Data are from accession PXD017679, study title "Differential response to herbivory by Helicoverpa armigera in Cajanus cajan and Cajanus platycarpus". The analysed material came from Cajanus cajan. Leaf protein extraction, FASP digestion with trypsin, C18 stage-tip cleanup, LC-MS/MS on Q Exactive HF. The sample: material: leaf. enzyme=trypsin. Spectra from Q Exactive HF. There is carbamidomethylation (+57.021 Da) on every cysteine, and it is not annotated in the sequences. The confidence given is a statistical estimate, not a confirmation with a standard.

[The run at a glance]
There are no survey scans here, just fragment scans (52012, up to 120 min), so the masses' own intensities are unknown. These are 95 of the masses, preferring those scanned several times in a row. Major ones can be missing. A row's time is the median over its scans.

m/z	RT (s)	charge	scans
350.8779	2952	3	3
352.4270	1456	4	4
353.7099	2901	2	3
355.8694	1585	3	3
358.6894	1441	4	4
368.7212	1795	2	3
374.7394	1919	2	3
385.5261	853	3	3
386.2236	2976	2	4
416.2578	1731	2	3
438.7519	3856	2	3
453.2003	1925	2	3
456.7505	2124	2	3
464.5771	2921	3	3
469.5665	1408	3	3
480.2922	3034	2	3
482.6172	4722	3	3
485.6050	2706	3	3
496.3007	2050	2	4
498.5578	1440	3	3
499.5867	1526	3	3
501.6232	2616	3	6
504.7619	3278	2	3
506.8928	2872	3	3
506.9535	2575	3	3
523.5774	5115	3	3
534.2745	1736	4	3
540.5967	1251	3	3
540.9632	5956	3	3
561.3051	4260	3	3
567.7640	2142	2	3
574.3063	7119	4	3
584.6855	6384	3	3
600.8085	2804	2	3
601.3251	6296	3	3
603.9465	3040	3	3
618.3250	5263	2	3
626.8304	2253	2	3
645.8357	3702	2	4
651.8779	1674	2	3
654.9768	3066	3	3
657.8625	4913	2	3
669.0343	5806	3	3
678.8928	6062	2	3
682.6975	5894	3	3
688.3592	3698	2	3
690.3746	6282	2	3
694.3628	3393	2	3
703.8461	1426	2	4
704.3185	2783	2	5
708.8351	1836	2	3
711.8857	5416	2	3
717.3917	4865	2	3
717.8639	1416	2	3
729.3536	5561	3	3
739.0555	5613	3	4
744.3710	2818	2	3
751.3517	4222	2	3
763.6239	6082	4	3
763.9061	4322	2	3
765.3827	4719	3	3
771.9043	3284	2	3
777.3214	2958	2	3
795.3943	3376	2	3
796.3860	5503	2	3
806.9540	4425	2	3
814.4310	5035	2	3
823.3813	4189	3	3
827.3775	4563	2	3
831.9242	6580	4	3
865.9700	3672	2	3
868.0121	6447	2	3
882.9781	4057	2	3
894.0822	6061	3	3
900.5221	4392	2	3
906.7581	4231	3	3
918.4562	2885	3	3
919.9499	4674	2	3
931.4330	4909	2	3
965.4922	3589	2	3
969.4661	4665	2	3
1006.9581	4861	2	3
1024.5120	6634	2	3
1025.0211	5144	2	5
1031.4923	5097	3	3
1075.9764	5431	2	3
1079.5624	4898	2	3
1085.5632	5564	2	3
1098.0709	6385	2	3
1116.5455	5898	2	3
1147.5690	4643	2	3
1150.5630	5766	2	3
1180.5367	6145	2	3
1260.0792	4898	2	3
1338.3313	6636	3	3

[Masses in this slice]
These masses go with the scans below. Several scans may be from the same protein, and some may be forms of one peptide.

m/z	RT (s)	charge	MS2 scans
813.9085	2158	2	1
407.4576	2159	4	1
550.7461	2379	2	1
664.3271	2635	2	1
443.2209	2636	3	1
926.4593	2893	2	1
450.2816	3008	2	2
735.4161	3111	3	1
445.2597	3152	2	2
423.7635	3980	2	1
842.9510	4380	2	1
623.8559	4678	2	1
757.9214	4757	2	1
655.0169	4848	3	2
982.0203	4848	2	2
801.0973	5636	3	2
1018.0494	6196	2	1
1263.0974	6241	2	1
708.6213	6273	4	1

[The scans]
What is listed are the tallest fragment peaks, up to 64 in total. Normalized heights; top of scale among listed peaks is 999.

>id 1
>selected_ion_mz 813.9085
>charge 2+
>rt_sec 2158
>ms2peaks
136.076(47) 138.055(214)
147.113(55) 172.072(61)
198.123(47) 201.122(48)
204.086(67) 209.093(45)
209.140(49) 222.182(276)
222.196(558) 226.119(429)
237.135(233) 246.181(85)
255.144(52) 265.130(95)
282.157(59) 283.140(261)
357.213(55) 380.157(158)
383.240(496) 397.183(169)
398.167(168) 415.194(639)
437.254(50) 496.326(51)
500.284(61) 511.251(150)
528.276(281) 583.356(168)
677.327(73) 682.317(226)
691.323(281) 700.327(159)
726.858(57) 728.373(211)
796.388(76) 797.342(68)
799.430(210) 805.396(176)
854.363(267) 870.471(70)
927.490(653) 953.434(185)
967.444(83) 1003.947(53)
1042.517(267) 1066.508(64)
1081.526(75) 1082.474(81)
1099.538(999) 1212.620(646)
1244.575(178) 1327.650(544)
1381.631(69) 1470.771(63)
What it could be:
* GNKDLGDGASESLHVK (confidence 99%)
Protein: Fructose-bisphosphate aldolase (KK1_042361, A0A151R1P9)
Ion assignments: y1 (147.113), b2 (172.072), internal SL (201.122), internal HV-CO (209.140), internal HV (237.135), y2 (246.181), b3-H2O (282.157), b3-NH3 (283.140), internal KDL (357.213), y3 (383.240), b4-H2O (397.183), b4-NH3 (398.167), b4 (415.194), internal SLHV (437.254), y4 (496.326), a5 (500.284), b5-NH3 (511.251), b5 (528.276), y5 (583.356), b7-H2O (682.317), b14²⁺ (691.323), b7 (700.327), y14²⁺ (728.373), y7 (799.430), prec-NH3²⁺ (805.396), y8 (870.471), y9 (927.490), y10 (1042.517), y11-H2O (1081.526), y11 (1099.538), y12 (1212.620), b13 (1244.575), y13 (1327.650), b14 (1381.631)

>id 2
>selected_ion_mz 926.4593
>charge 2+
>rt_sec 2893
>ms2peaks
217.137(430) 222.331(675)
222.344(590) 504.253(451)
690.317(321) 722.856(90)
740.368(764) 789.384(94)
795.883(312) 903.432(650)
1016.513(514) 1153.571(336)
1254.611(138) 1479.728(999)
What it could be:
* MIQPQTHLNVADNSGAR (confidence 99%)
Protein: Large ribosomal subunit protein uL14c (KK1_022763, A0A151T042)
Ion assignments: a2 (217.137), y5 (504.253), y7 (690.317), b13-H2O²⁺ (722.856), y14²⁺ (740.368), y8 (789.384), y15-NH3²⁺ (795.883), y9 (903.432), y10 (1016.513), y11 (1153.571), y12 (1254.611), y14 (1479.728)

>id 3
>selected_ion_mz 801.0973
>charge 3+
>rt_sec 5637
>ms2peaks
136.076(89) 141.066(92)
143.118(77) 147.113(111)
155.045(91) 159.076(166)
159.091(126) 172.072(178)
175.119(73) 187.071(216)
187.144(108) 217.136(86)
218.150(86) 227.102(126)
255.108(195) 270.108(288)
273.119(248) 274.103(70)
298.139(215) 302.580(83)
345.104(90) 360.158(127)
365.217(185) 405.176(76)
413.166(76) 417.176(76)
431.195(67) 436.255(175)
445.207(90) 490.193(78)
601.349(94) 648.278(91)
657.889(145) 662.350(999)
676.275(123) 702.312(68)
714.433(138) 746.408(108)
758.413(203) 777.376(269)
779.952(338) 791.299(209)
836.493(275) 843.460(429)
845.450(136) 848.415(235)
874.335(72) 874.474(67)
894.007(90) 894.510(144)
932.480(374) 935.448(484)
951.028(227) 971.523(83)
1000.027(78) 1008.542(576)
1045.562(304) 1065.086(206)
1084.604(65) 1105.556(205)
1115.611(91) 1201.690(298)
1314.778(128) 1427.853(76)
What it could be: unassigned
Part of the spectrum fits: GEFPGDYGWDTAGLSADPEAFAK, charge 3, m/z 801.03; its peaks: y1 (147.113), b2 (187.071), y2 (218.150), y3 (365.217), b4 (431.195), y4 (436.255), y6 (662.350), y7 (777.376), y8 (848.415), y9 (935.448), y11 (1105.556)

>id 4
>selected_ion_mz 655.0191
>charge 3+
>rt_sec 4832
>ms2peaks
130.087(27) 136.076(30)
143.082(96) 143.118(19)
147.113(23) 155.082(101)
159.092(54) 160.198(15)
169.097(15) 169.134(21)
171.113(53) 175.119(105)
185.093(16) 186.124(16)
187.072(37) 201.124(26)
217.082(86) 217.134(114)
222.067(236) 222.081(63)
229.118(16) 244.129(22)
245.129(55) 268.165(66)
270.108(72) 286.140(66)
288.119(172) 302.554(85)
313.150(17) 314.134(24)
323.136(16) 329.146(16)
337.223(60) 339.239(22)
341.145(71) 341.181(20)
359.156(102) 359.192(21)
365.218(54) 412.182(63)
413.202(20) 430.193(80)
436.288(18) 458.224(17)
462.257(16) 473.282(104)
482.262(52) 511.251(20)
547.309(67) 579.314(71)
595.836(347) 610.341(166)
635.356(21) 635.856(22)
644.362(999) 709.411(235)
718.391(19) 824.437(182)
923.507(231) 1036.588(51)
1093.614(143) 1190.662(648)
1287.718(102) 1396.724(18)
What it could be:
* AATDAVFPPGIVDVHGIQR (confidence 99%)
Protein: NAD(P)-binding domain-containing protein (KK1_009512, A0A151TTA4)
Ion assignments: b2 (143.082), internal AV-CO (143.118), internal PG (155.082), internal AV (171.113), y1 (175.119), internal DA (187.072), internal TD (217.082), internal FP-CO (217.134), b3 (244.129), internal FP (245.129), internal PGI (268.165), internal ATD-H2O (270.108), internal DAV (286.140), internal ATD (288.119), b4-H2O (341.145), b4 (359.156), internal PPGI (365.218), b5-H2O (412.182), b5 (430.193), y8²⁺ (462.257), y4 (473.282), internal PGIVD (482.262), b6-H2O (511.251), y10²⁺ (547.309), internal PPGIVD (579.314), y11²⁺ (595.836), y5 (610.341), y12-H2O²⁺ (635.356), y12-H2O²⁺ 13C (635.856), y12²⁺ (644.362), y6 (709.411), y7 (824.437), y8 (923.507), y9 (1036.588), y10 (1093.614), y11 (1190.662), y12 (1287.718)

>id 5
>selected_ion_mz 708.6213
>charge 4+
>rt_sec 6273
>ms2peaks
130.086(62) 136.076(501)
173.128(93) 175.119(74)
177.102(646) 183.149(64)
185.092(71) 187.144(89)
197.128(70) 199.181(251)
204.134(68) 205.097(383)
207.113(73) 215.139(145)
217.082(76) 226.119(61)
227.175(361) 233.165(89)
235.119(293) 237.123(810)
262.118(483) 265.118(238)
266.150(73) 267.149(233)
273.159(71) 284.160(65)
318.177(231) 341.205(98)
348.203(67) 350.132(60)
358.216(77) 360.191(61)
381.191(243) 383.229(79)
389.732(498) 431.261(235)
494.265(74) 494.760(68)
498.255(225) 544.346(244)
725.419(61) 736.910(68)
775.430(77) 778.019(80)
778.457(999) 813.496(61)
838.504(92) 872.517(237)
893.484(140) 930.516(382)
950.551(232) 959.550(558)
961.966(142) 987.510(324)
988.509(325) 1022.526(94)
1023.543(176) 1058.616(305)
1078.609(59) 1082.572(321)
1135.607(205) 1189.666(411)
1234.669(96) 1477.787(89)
What it could be:
* GFGFITYADPSVVDKVIEDPHIINGK (confidence 99%)
Protein: RRM domain-containing protein (KK1_001055, A0A151SJC1)
Ion assignments: y1-NH3 (130.086), Y immonium (136.076), a2 (177.102), internal PS (185.092), internal IT-CO (187.144), internal IT-H2O (197.128), internal II-CO (199.181), y2 (204.134), b2 (205.097), internal IT (215.139), internal II (227.175), internal PH (235.119), internal TY-CO (237.123), b3 (262.118), internal TY (265.118), internal PSV-H2O (266.150), internal PSV (284.160), y3 (318.177), y6²⁺ (341.205), internal PHI (348.203), internal YAD (350.132), internal PSVV (383.229), y7²⁺ (389.732), y4 (431.261), internal PSVVD (498.255), y5 (544.346), y7 (778.457), y8 (893.484), y17²⁺ (930.516), y9 (1022.526), y19²⁺ (1023.543), y10 (1135.607), y11 (1234.669)

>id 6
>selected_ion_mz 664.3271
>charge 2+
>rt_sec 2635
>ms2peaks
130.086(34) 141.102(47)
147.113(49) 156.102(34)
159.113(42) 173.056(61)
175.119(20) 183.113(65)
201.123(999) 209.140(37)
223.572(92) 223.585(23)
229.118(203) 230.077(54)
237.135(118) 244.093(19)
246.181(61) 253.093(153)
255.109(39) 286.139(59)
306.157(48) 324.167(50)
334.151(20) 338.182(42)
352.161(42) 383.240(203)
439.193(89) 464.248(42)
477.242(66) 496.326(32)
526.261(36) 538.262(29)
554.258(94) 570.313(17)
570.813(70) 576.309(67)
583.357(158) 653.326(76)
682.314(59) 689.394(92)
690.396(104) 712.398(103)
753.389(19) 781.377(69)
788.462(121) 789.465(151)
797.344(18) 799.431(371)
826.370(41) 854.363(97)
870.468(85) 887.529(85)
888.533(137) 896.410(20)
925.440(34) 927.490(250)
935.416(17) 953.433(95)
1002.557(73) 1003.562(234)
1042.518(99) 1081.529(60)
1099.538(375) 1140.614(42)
Against scan 1, the neutral mass is about 299.16 Da lighter. Shared peaks include that scan's y3, y4, y5, y7, y8, y9, y10 and y11. Shifted by that mass: scan 1's b5 to 229.118 (b2 here).
What it could be:
* DLGDGASESLHVK (confidence 99%)
Protein: Fructose-bisphosphate aldolase (KK1_042361, A0A151R1P9)
Ion assignments: y1-NH3 (130.086), y1 (147.113), internal GD (173.056), a2 (201.123), internal HV-CO (209.140), b2 (229.118), internal GDG (230.077), internal HV (237.135), internal DGA (244.093), y2 (246.181), b3 (286.139), internal SLH (338.182), y3 (383.240), y9²⁺ (464.248), y4 (496.326), y5 (583.357), y6 (712.398), y7 (799.431), y8 (870.468), y9 (927.490), y10 (1042.518), y11-H2O (1081.529), y11 (1099.538)
Probably co-isolated: SVHDVVLVGGSTR, charge 2, m/z 663.36; its peaks: y1 (175.119), b3 (324.167), b4 (439.193), y5 (477.242), b5 (538.262), y6 (576.309), y7 (689.394), y8 (788.462), y9 (887.529), y10 (1002.557)

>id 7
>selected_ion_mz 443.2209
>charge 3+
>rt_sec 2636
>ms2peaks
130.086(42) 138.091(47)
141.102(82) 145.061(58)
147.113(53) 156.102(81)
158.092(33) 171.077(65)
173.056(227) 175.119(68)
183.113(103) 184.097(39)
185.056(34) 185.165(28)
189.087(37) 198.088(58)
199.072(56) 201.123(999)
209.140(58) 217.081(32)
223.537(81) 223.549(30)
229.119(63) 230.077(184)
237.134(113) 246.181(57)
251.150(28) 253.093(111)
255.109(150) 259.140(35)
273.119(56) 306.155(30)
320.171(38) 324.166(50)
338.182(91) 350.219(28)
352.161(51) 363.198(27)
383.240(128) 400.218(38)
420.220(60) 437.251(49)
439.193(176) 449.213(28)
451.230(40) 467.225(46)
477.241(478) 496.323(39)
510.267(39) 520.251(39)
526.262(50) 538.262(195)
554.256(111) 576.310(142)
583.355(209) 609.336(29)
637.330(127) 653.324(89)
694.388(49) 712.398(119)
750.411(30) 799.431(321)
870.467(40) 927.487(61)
The same neutral mass as scan 6, in a different charge state and at about the same time. Shared peaks include that scan's y2, y3, y4, y5, y6, y7, y8 and y9.
What it could be:
* DLGDGASESLHVK (confidence 99%)
Protein: Fructose-bisphosphate aldolase (KK1_042361, A0A151R1P9)
Ion assignments: y1-NH3 (130.086), y1 (147.113), a2 (201.123), b2 (229.119), internal GDG (230.077), y2 (246.181), internal SLH-H2O (320.171), internal SLH (338.182), internal LHV (350.219), y3 (383.240), y7²⁺ (400.218), internal SLHV (437.251), internal ESLH (467.225), y4 (496.323), y5 (583.355), y6-H2O (694.388), y6 (712.398), y7 (799.431), y8 (870.467), y9 (927.487)
Probably co-isolated: SVHDVVLVGGSTR, charge 3, m/z 442.58; its peaks: y1 (175.119), b3 (324.166), y3 (363.198), y4 (420.220), b4 (439.193), y5 (477.241), b5 (538.262), y6 (576.310), b6 (637.330), b7 (750.411)

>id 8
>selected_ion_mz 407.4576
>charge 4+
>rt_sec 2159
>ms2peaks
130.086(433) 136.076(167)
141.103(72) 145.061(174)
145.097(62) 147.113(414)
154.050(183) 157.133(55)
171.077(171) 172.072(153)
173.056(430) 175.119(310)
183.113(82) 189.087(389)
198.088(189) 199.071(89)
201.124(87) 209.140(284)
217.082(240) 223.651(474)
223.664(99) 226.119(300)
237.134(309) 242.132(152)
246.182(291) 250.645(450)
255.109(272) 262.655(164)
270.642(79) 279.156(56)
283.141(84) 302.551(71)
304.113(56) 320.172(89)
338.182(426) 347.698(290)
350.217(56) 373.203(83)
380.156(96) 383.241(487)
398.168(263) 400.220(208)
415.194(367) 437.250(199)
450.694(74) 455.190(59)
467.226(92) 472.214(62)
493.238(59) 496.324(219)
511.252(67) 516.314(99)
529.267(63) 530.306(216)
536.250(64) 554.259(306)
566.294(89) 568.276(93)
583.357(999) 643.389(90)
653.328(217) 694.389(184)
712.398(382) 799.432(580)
Same neutral mass as scan 1, in a different charge state and at about the same time. The peaks in common include that scan's b2, b4, y1, y2, y3, y4, y5 and y7.
What it could be:
* GNKDLGDGASESLHVK (confidence 99%)
Protein: Fructose-bisphosphate aldolase (KK1_042361, A0A151R1P9)
Ion assignments: y1-NH3 (130.086), internal GD-CO (145.061), y1 (147.113), b2 (172.072), internal GD (173.056), internal SL-H2O (183.113), internal SE-CO (189.087), internal SE-H2O (199.071), internal SL (201.124), internal HV-CO (209.140), internal SE (217.082), internal HV (237.134), y2 (246.182), b3-NH3 (283.141), internal SES (304.113), internal SLH-H2O (320.172), internal SLH (338.182), y6-H2O²⁺ (347.698), internal LHV (350.217), y3 (383.241), b4-NH3 (398.168), y7²⁺ (400.220), b4 (415.194), internal SLHV (437.250), internal ESLH (467.226), y4 (496.324), b5-NH3 (511.252), b6-NH3 (568.276), y5 (583.357), y6-H2O (694.389), y6 (712.398), y7 (799.432)

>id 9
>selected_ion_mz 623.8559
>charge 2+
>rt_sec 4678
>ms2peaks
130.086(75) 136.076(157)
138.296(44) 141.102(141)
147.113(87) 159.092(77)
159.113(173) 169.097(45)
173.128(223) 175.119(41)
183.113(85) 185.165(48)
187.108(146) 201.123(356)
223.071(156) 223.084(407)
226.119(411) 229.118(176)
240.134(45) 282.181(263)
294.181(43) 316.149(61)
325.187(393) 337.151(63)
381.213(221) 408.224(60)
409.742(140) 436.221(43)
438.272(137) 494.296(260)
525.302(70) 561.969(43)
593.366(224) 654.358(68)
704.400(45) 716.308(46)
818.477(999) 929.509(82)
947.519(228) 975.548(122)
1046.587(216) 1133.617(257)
What it could be:
* ISVEPQVLSFK (confidence 99%)
Protein: Subtilisin-like protease (KK1_010726, A0A151TWM2)
Ion assignments: y1-NH3 (130.086), y1 (147.113), internal SV-CO (159.113), internal SV-H2O (169.097), a2 (173.128), b2-H2O (183.113), internal SV (187.108), b2 (201.123), internal PQ (226.119), internal VE (229.118), b3-H2O (282.181), y2 (294.181), internal SVE (316.149), internal PQV (325.187), y3 (381.213), y7²⁺ (409.742), internal PQVL (438.272), y4 (494.296), internal PQVLS (525.302), y5 (593.366), y6-NH3 (704.400), y7 (818.477), y8-H2O (929.509), y8 (947.519), y9 (1046.587), y10 (1133.617)

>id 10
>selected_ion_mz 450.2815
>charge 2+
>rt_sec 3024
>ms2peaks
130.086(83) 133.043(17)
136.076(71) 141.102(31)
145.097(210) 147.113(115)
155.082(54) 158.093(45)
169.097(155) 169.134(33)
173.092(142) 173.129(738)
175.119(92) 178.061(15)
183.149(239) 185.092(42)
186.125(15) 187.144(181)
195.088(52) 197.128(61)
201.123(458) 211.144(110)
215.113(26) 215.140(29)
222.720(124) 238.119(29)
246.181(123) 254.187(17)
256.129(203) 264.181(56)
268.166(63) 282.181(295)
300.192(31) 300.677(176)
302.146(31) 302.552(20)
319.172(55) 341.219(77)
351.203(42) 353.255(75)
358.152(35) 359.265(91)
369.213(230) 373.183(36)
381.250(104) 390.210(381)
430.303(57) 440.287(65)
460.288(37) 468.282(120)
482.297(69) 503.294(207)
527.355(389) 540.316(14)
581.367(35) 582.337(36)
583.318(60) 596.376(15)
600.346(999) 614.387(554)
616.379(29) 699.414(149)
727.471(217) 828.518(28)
What it could be: not identified
Part of the spectrum fits: SIVPIASGR, charge 2, m/z 450.27; its peaks: y1 (175.119), b2 (201.123), b3 (300.192), y3 (319.172), y4 (390.210), y5 (503.294), b6 (581.367), y6 (600.346), y7 (699.414)

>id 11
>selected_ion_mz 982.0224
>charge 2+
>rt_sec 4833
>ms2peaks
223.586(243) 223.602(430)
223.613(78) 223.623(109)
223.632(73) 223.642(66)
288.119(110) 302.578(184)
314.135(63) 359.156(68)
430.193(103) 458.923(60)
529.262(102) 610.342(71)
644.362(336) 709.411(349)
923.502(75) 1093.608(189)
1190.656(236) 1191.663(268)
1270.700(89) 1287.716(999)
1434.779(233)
The same neutral mass as scan 4, at another charge and at about the same time. Shared peaks include scan 4's b5, y5, y6, y8, y10, y11, y12 and y12²⁺.
What it could be:
* AATDAVFPPGIVDVHGIQR (confidence 99%)
Protein: NAD(P)-binding domain-containing protein (KK1_009512, A0A151TTA4)
Ion assignments: internal ATD (288.119), b4 (359.156), b5 (430.193), b6 (529.262), y5 (610.342), y12²⁺ (644.362), y6 (709.411), y8 (923.502), y10 (1093.608), y11 (1190.656), y11 13C (1191.663), y12-NH3 (1270.700), y12 (1287.716), y13 (1434.779)

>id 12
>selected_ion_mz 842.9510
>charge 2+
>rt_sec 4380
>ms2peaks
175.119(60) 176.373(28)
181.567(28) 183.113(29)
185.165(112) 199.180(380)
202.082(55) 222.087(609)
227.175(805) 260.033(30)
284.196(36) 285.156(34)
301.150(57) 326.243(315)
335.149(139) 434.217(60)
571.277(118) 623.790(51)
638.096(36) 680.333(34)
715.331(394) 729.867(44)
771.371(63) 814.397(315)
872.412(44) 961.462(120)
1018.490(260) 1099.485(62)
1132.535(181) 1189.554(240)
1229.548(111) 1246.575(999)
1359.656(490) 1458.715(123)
What it could be:
* LLVLGGNGFVGSHVCR (confidence 99%)
Protein: NAD(P)-binding domain-containing protein (KK1_009512, A0A151TTA4)
Ion assignments: y1 (175.119), a2 (199.180), b2 (227.175), b3 (326.243), y2 (335.149), y3 (434.217), y4 (571.277), y12²⁺ (623.790), y13²⁺ (680.333), y6 (715.331), y14²⁺ (729.867), y7 (814.397), y8 (961.462), y9 (1018.490), y10 (1132.535), y11 (1189.554), y12-NH3 (1229.548), y12 (1246.575), y13 (1359.656), y14 (1458.715)

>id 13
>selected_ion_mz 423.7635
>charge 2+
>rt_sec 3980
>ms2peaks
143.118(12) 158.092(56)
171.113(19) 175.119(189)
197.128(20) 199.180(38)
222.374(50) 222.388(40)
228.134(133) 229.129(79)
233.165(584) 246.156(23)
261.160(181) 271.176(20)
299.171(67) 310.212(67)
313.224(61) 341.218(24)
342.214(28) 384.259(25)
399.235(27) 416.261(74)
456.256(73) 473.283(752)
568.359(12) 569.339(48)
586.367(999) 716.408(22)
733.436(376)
What it could be:
* IFIGGLAR (confidence 99%)
Protein: RRM domain-containing protein (KK1_001055, A0A151SJC1)
Ion assignments: internal IG-CO (143.118), y1-NH3 (158.092), internal IG (171.113), y1 (175.119), internal IGG (228.134), y2-NH3 (229.129), a2 (233.165), y2 (246.156), b2 (261.160), internal GGLA (299.171), internal IGGL (341.218), y3-NH3 (342.214), y4-NH3 (399.235), y4 (416.261), y5-NH3 (456.256), y5 (473.283), y6-NH3 (569.339), y6 (586.367), y7-NH3 (716.408), y7 (733.436)

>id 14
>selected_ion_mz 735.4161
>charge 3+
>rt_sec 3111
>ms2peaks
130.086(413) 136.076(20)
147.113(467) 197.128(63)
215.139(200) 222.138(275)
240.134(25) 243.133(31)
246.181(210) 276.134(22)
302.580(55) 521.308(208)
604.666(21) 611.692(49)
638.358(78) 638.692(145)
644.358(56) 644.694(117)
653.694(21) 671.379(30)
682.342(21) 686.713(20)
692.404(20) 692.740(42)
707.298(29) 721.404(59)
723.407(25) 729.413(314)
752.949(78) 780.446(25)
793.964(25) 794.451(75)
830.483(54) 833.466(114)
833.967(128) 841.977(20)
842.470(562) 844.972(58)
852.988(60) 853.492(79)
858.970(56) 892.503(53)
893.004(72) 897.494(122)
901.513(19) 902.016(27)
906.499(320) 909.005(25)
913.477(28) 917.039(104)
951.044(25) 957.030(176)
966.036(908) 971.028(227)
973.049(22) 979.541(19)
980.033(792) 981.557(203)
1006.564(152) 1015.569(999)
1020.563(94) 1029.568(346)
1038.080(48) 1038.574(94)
What it could be: none found

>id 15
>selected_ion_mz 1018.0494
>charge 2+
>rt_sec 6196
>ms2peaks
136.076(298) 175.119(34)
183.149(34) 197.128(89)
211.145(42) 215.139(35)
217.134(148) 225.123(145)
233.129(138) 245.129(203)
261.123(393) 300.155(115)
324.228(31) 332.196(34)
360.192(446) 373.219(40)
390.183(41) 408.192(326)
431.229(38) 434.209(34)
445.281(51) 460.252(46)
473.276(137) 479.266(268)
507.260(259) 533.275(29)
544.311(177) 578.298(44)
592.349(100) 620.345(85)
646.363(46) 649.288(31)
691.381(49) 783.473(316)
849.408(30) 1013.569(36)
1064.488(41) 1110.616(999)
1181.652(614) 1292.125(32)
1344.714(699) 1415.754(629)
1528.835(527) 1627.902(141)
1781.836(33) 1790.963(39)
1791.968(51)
What it could be:
* FPYVIAYAPTEPLLSPTR (confidence 99%)
Protein: Protein COFACTOR ASSEMBLY OF COMPLEX C SUBUNIT B CCB3, chloroplastic (KK1_027109, A0A151S8H1)
Ion assignments: Y immonium (136.076), y1 (175.119), internal PL-CO (183.149), internal PL (211.145), a2 (217.134), internal PY-CO (233.129), b2 (245.129), internal PY (261.123), internal PLL (324.228), internal PYV (360.192), y3 (373.219), b3-H2O (390.183), b3 (408.192), y4 (460.252), internal PYVI (473.276), a4 (479.266), b4 (507.260), internal PYVIA (544.311), a5 (592.349), b5 (620.345), b6 (691.381), y7 (783.473), y9 (1013.569), y10 (1110.616), y11 (1181.652), y12 (1344.714), y13 (1415.754), y14 (1528.835), y15 (1627.902), y16 (1790.963), y16 13C (1791.968)

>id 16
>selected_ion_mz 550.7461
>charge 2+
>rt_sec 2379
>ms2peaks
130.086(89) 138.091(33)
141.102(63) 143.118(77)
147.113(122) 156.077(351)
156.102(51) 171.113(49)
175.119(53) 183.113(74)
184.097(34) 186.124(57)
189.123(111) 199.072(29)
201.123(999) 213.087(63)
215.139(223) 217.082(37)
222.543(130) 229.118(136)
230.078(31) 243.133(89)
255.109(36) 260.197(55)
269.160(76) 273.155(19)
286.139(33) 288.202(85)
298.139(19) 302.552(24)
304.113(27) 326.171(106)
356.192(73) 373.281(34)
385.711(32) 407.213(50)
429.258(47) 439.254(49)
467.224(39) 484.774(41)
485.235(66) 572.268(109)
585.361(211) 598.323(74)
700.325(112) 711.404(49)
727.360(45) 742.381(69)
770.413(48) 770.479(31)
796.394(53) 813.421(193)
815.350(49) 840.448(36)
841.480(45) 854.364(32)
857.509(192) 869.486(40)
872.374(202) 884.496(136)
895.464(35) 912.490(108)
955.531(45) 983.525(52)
Compared with scan 6, the neutral mass is about 227.16 Da lighter. Shared peaks include scan 6's b2 and b3. Shifted by that mass: scan 6's y3 to 156.077 (y1 here), y4 to 269.160 (y2 here), y5 to 356.192 (y3 here), y6 to 485.235 (y4 here), y7 to 572.268 (y5 here).
What it could be:
* DLGDGASESLH (confidence 99%)
Protein: Fructose-bisphosphate aldolase (KK1_042361, A0A151R1P9)
Ion assignments: y1 (156.077), a2 (201.123), b2 (229.118), internal GDG (230.078), y2 (269.160), b3 (286.139), internal SES (304.113), y3 (356.192), y4-H2O (467.224), y4 (485.235), y5 (572.268), y7 (700.325), y8 (815.350), y9-H2O (854.364), y9 (872.374)

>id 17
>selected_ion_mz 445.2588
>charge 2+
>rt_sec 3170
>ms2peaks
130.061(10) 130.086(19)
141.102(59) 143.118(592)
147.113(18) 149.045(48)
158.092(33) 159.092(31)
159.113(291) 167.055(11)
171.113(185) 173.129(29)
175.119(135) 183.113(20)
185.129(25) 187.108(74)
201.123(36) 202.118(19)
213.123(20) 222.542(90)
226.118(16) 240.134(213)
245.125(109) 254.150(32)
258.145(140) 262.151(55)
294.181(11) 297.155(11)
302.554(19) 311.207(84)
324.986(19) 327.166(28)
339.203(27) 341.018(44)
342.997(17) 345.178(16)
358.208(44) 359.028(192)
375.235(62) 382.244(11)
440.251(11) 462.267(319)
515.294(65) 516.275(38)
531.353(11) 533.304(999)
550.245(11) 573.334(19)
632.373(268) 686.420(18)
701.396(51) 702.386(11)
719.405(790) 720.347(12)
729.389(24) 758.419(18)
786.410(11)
What it could be:
* GLSVASLSR (confidence 99%)
Protein: NAD(P)-binding domain-containing protein (KK1_009512, A0A151TTA4)
Ion assignments: a2 (143.118), y1-NH3 (158.092), internal SV-CO (159.113), b2 (171.113), internal LS-CO (173.129), y1 (175.119), internal LS-H2O (183.113), internal SV (187.108), internal LS (201.123), b3-H2O (240.134), y2-NH3 (245.125), b3 (258.145), y2 (262.151), b4-H2O (339.203), internal SVAS (345.178), y3-NH3 (358.208), y3 (375.235), y4 (462.267), y5-H2O (515.294), y5-NH3 (516.275), y5 (533.304), y6 (632.373), y7-H2O (701.396), y7 (719.405)

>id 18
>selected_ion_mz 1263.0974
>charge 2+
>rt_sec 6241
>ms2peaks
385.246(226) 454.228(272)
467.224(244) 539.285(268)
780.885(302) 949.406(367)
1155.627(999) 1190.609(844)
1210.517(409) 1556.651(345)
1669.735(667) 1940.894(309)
What it could be:
* EALNGVTAVISCVGGFGSNSYMYK as its M+1 isotope (confidence 60%)
Protein: NAD(P)-binding domain-containing protein (KK1_009512, A0A151TTA4), if the peptide is right
Ion assignments: internal TAVI (385.246), b5-H2O (467.224), y8 (949.406), y11 (1210.517), y14 (1556.651), y15 (1669.735), y18 (1940.894)

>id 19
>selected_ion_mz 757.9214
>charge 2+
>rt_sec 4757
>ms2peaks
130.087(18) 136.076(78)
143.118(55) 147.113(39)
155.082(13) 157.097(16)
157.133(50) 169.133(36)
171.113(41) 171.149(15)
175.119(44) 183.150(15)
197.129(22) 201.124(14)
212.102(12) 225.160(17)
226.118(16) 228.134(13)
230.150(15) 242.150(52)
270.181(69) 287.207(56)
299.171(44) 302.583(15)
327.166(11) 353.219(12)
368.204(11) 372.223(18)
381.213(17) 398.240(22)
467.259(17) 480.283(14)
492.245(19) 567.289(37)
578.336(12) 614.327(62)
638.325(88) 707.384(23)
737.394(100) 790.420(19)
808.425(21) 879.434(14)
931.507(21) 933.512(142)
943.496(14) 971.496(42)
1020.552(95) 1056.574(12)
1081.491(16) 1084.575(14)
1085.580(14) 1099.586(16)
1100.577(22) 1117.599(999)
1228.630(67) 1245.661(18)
What it could be:
* VGIQPSPVVAAFSSR (confidence 99%)
Protein: Subtilisin-like protease (KK1_010726, A0A151TWM2)
Ion assignments: internal GI-CO (143.118), b2 (157.097), internal PV-CO (169.133), internal GI (171.113), y1 (175.119), internal PV (197.129), internal QP (226.118), internal IQ (242.150), b3 (270.181), internal GIQ (299.171), b4-NH3 (381.213), b4 (398.240), y9²⁺ (467.259), internal PSPVV (480.283), y5 (567.289), y12-H2O²⁺ (614.327), y6 (638.325), y7 (737.394), y9 (933.512), y10 (1020.552), y11-H2O (1099.586), y11-NH3 (1100.577), y11 (1117.599), y12-NH3 (1228.630), y12 (1245.661)

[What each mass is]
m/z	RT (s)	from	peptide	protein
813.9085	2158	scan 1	GNKDLGDGASESLHVK	Fructose-bisphosphate aldolase (A0A151R1P9)
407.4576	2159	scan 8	GNKDLGDGASESLHVK	Fructose-bisphosphate aldolase (A0A151R1P9)
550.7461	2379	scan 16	DLGDGASESLH	Fructose-bisphosphate aldolase (A0A151R1P9)
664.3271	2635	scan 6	DLGDGASESLHVK	Fructose-bisphosphate aldolase (A0A151R1P9)
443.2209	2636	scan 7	DLGDGASESLHVK	Fructose-bisphosphate aldolase (A0A151R1P9)
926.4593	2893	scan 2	MIQPQTHLNVADNSGAR	Large ribosomal subunit protein uL14c (A0A151T042)
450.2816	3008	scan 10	unlabelled	-
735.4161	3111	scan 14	unlabelled	-
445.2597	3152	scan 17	GLSVASLSR	NAD(P)-binding domain-containing protein (A0A151TTA4)
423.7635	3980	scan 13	IFIGGLAR	RRM domain-containing protein (A0A151SJC1)
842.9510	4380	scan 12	LLVLGGNGFVGSHVCR	NAD(P)-binding domain-containing protein (A0A151TTA4)
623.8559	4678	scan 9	ISVEPQVLSFK	Subtilisin-like protease (A0A151TWM2)
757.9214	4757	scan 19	VGIQPSPVVAAFSSR	Subtilisin-like protease (A0A151TWM2)
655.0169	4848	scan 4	AATDAVFPPGIVDVHGIQR	NAD(P)-binding domain-containing protein (A0A151TTA4)
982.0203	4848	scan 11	AATDAVFPPGIVDVHGIQR	NAD(P)-binding domain-containing protein (A0A151TTA4)
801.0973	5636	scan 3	unlabelled	-
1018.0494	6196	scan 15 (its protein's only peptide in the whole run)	FPYVIAYAPTEPLLSPTR	Protein COFACTOR ASSEMBLY OF COMPLEX C SUBUNIT B CCB3, chloroplastic (A0A151S8H1) (rests on one peptide)
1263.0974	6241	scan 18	EALNGVTAVISCVGGFGSNSYMYK as its M+1 isotope (uncertain)	NAD(P)-binding domain-containing protein (A0A151TTA4), if the peptide is right
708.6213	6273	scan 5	GFGFITYADPSVVDKVIEDPHIINGK	RRM domain-containing protein (A0A151SJC1)

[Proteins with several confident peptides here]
- Scans 1, 6, 7, 8 and 16: 3 peptides of Fructose-bisphosphate aldolase (KK1_042361, A0A151R1P9). These scans cover residues 339-354 of its 358 residues.
- Scans 4, 11, 12 and 17: 3 peptides of NAD(P)-binding domain-containing protein (KK1_009512, A0A151TTA4). These scans cover residues 59-74, 80-88 and 262-280 of its 286 residues. Scan 18 may belong here too.
- Scans 5 and 13: 2 peptides of RRM domain-containing protein (KK1_001055, A0A151SJC1). These scans cover residues 34-41 and 74-99 of its 361 residues.
- Scans 9 and 19: 2 peptides of Subtilisin-like protease (KK1_010726, A0A151TWM2). These scans cover residues 386-400 and 610-620 of its 666 residues.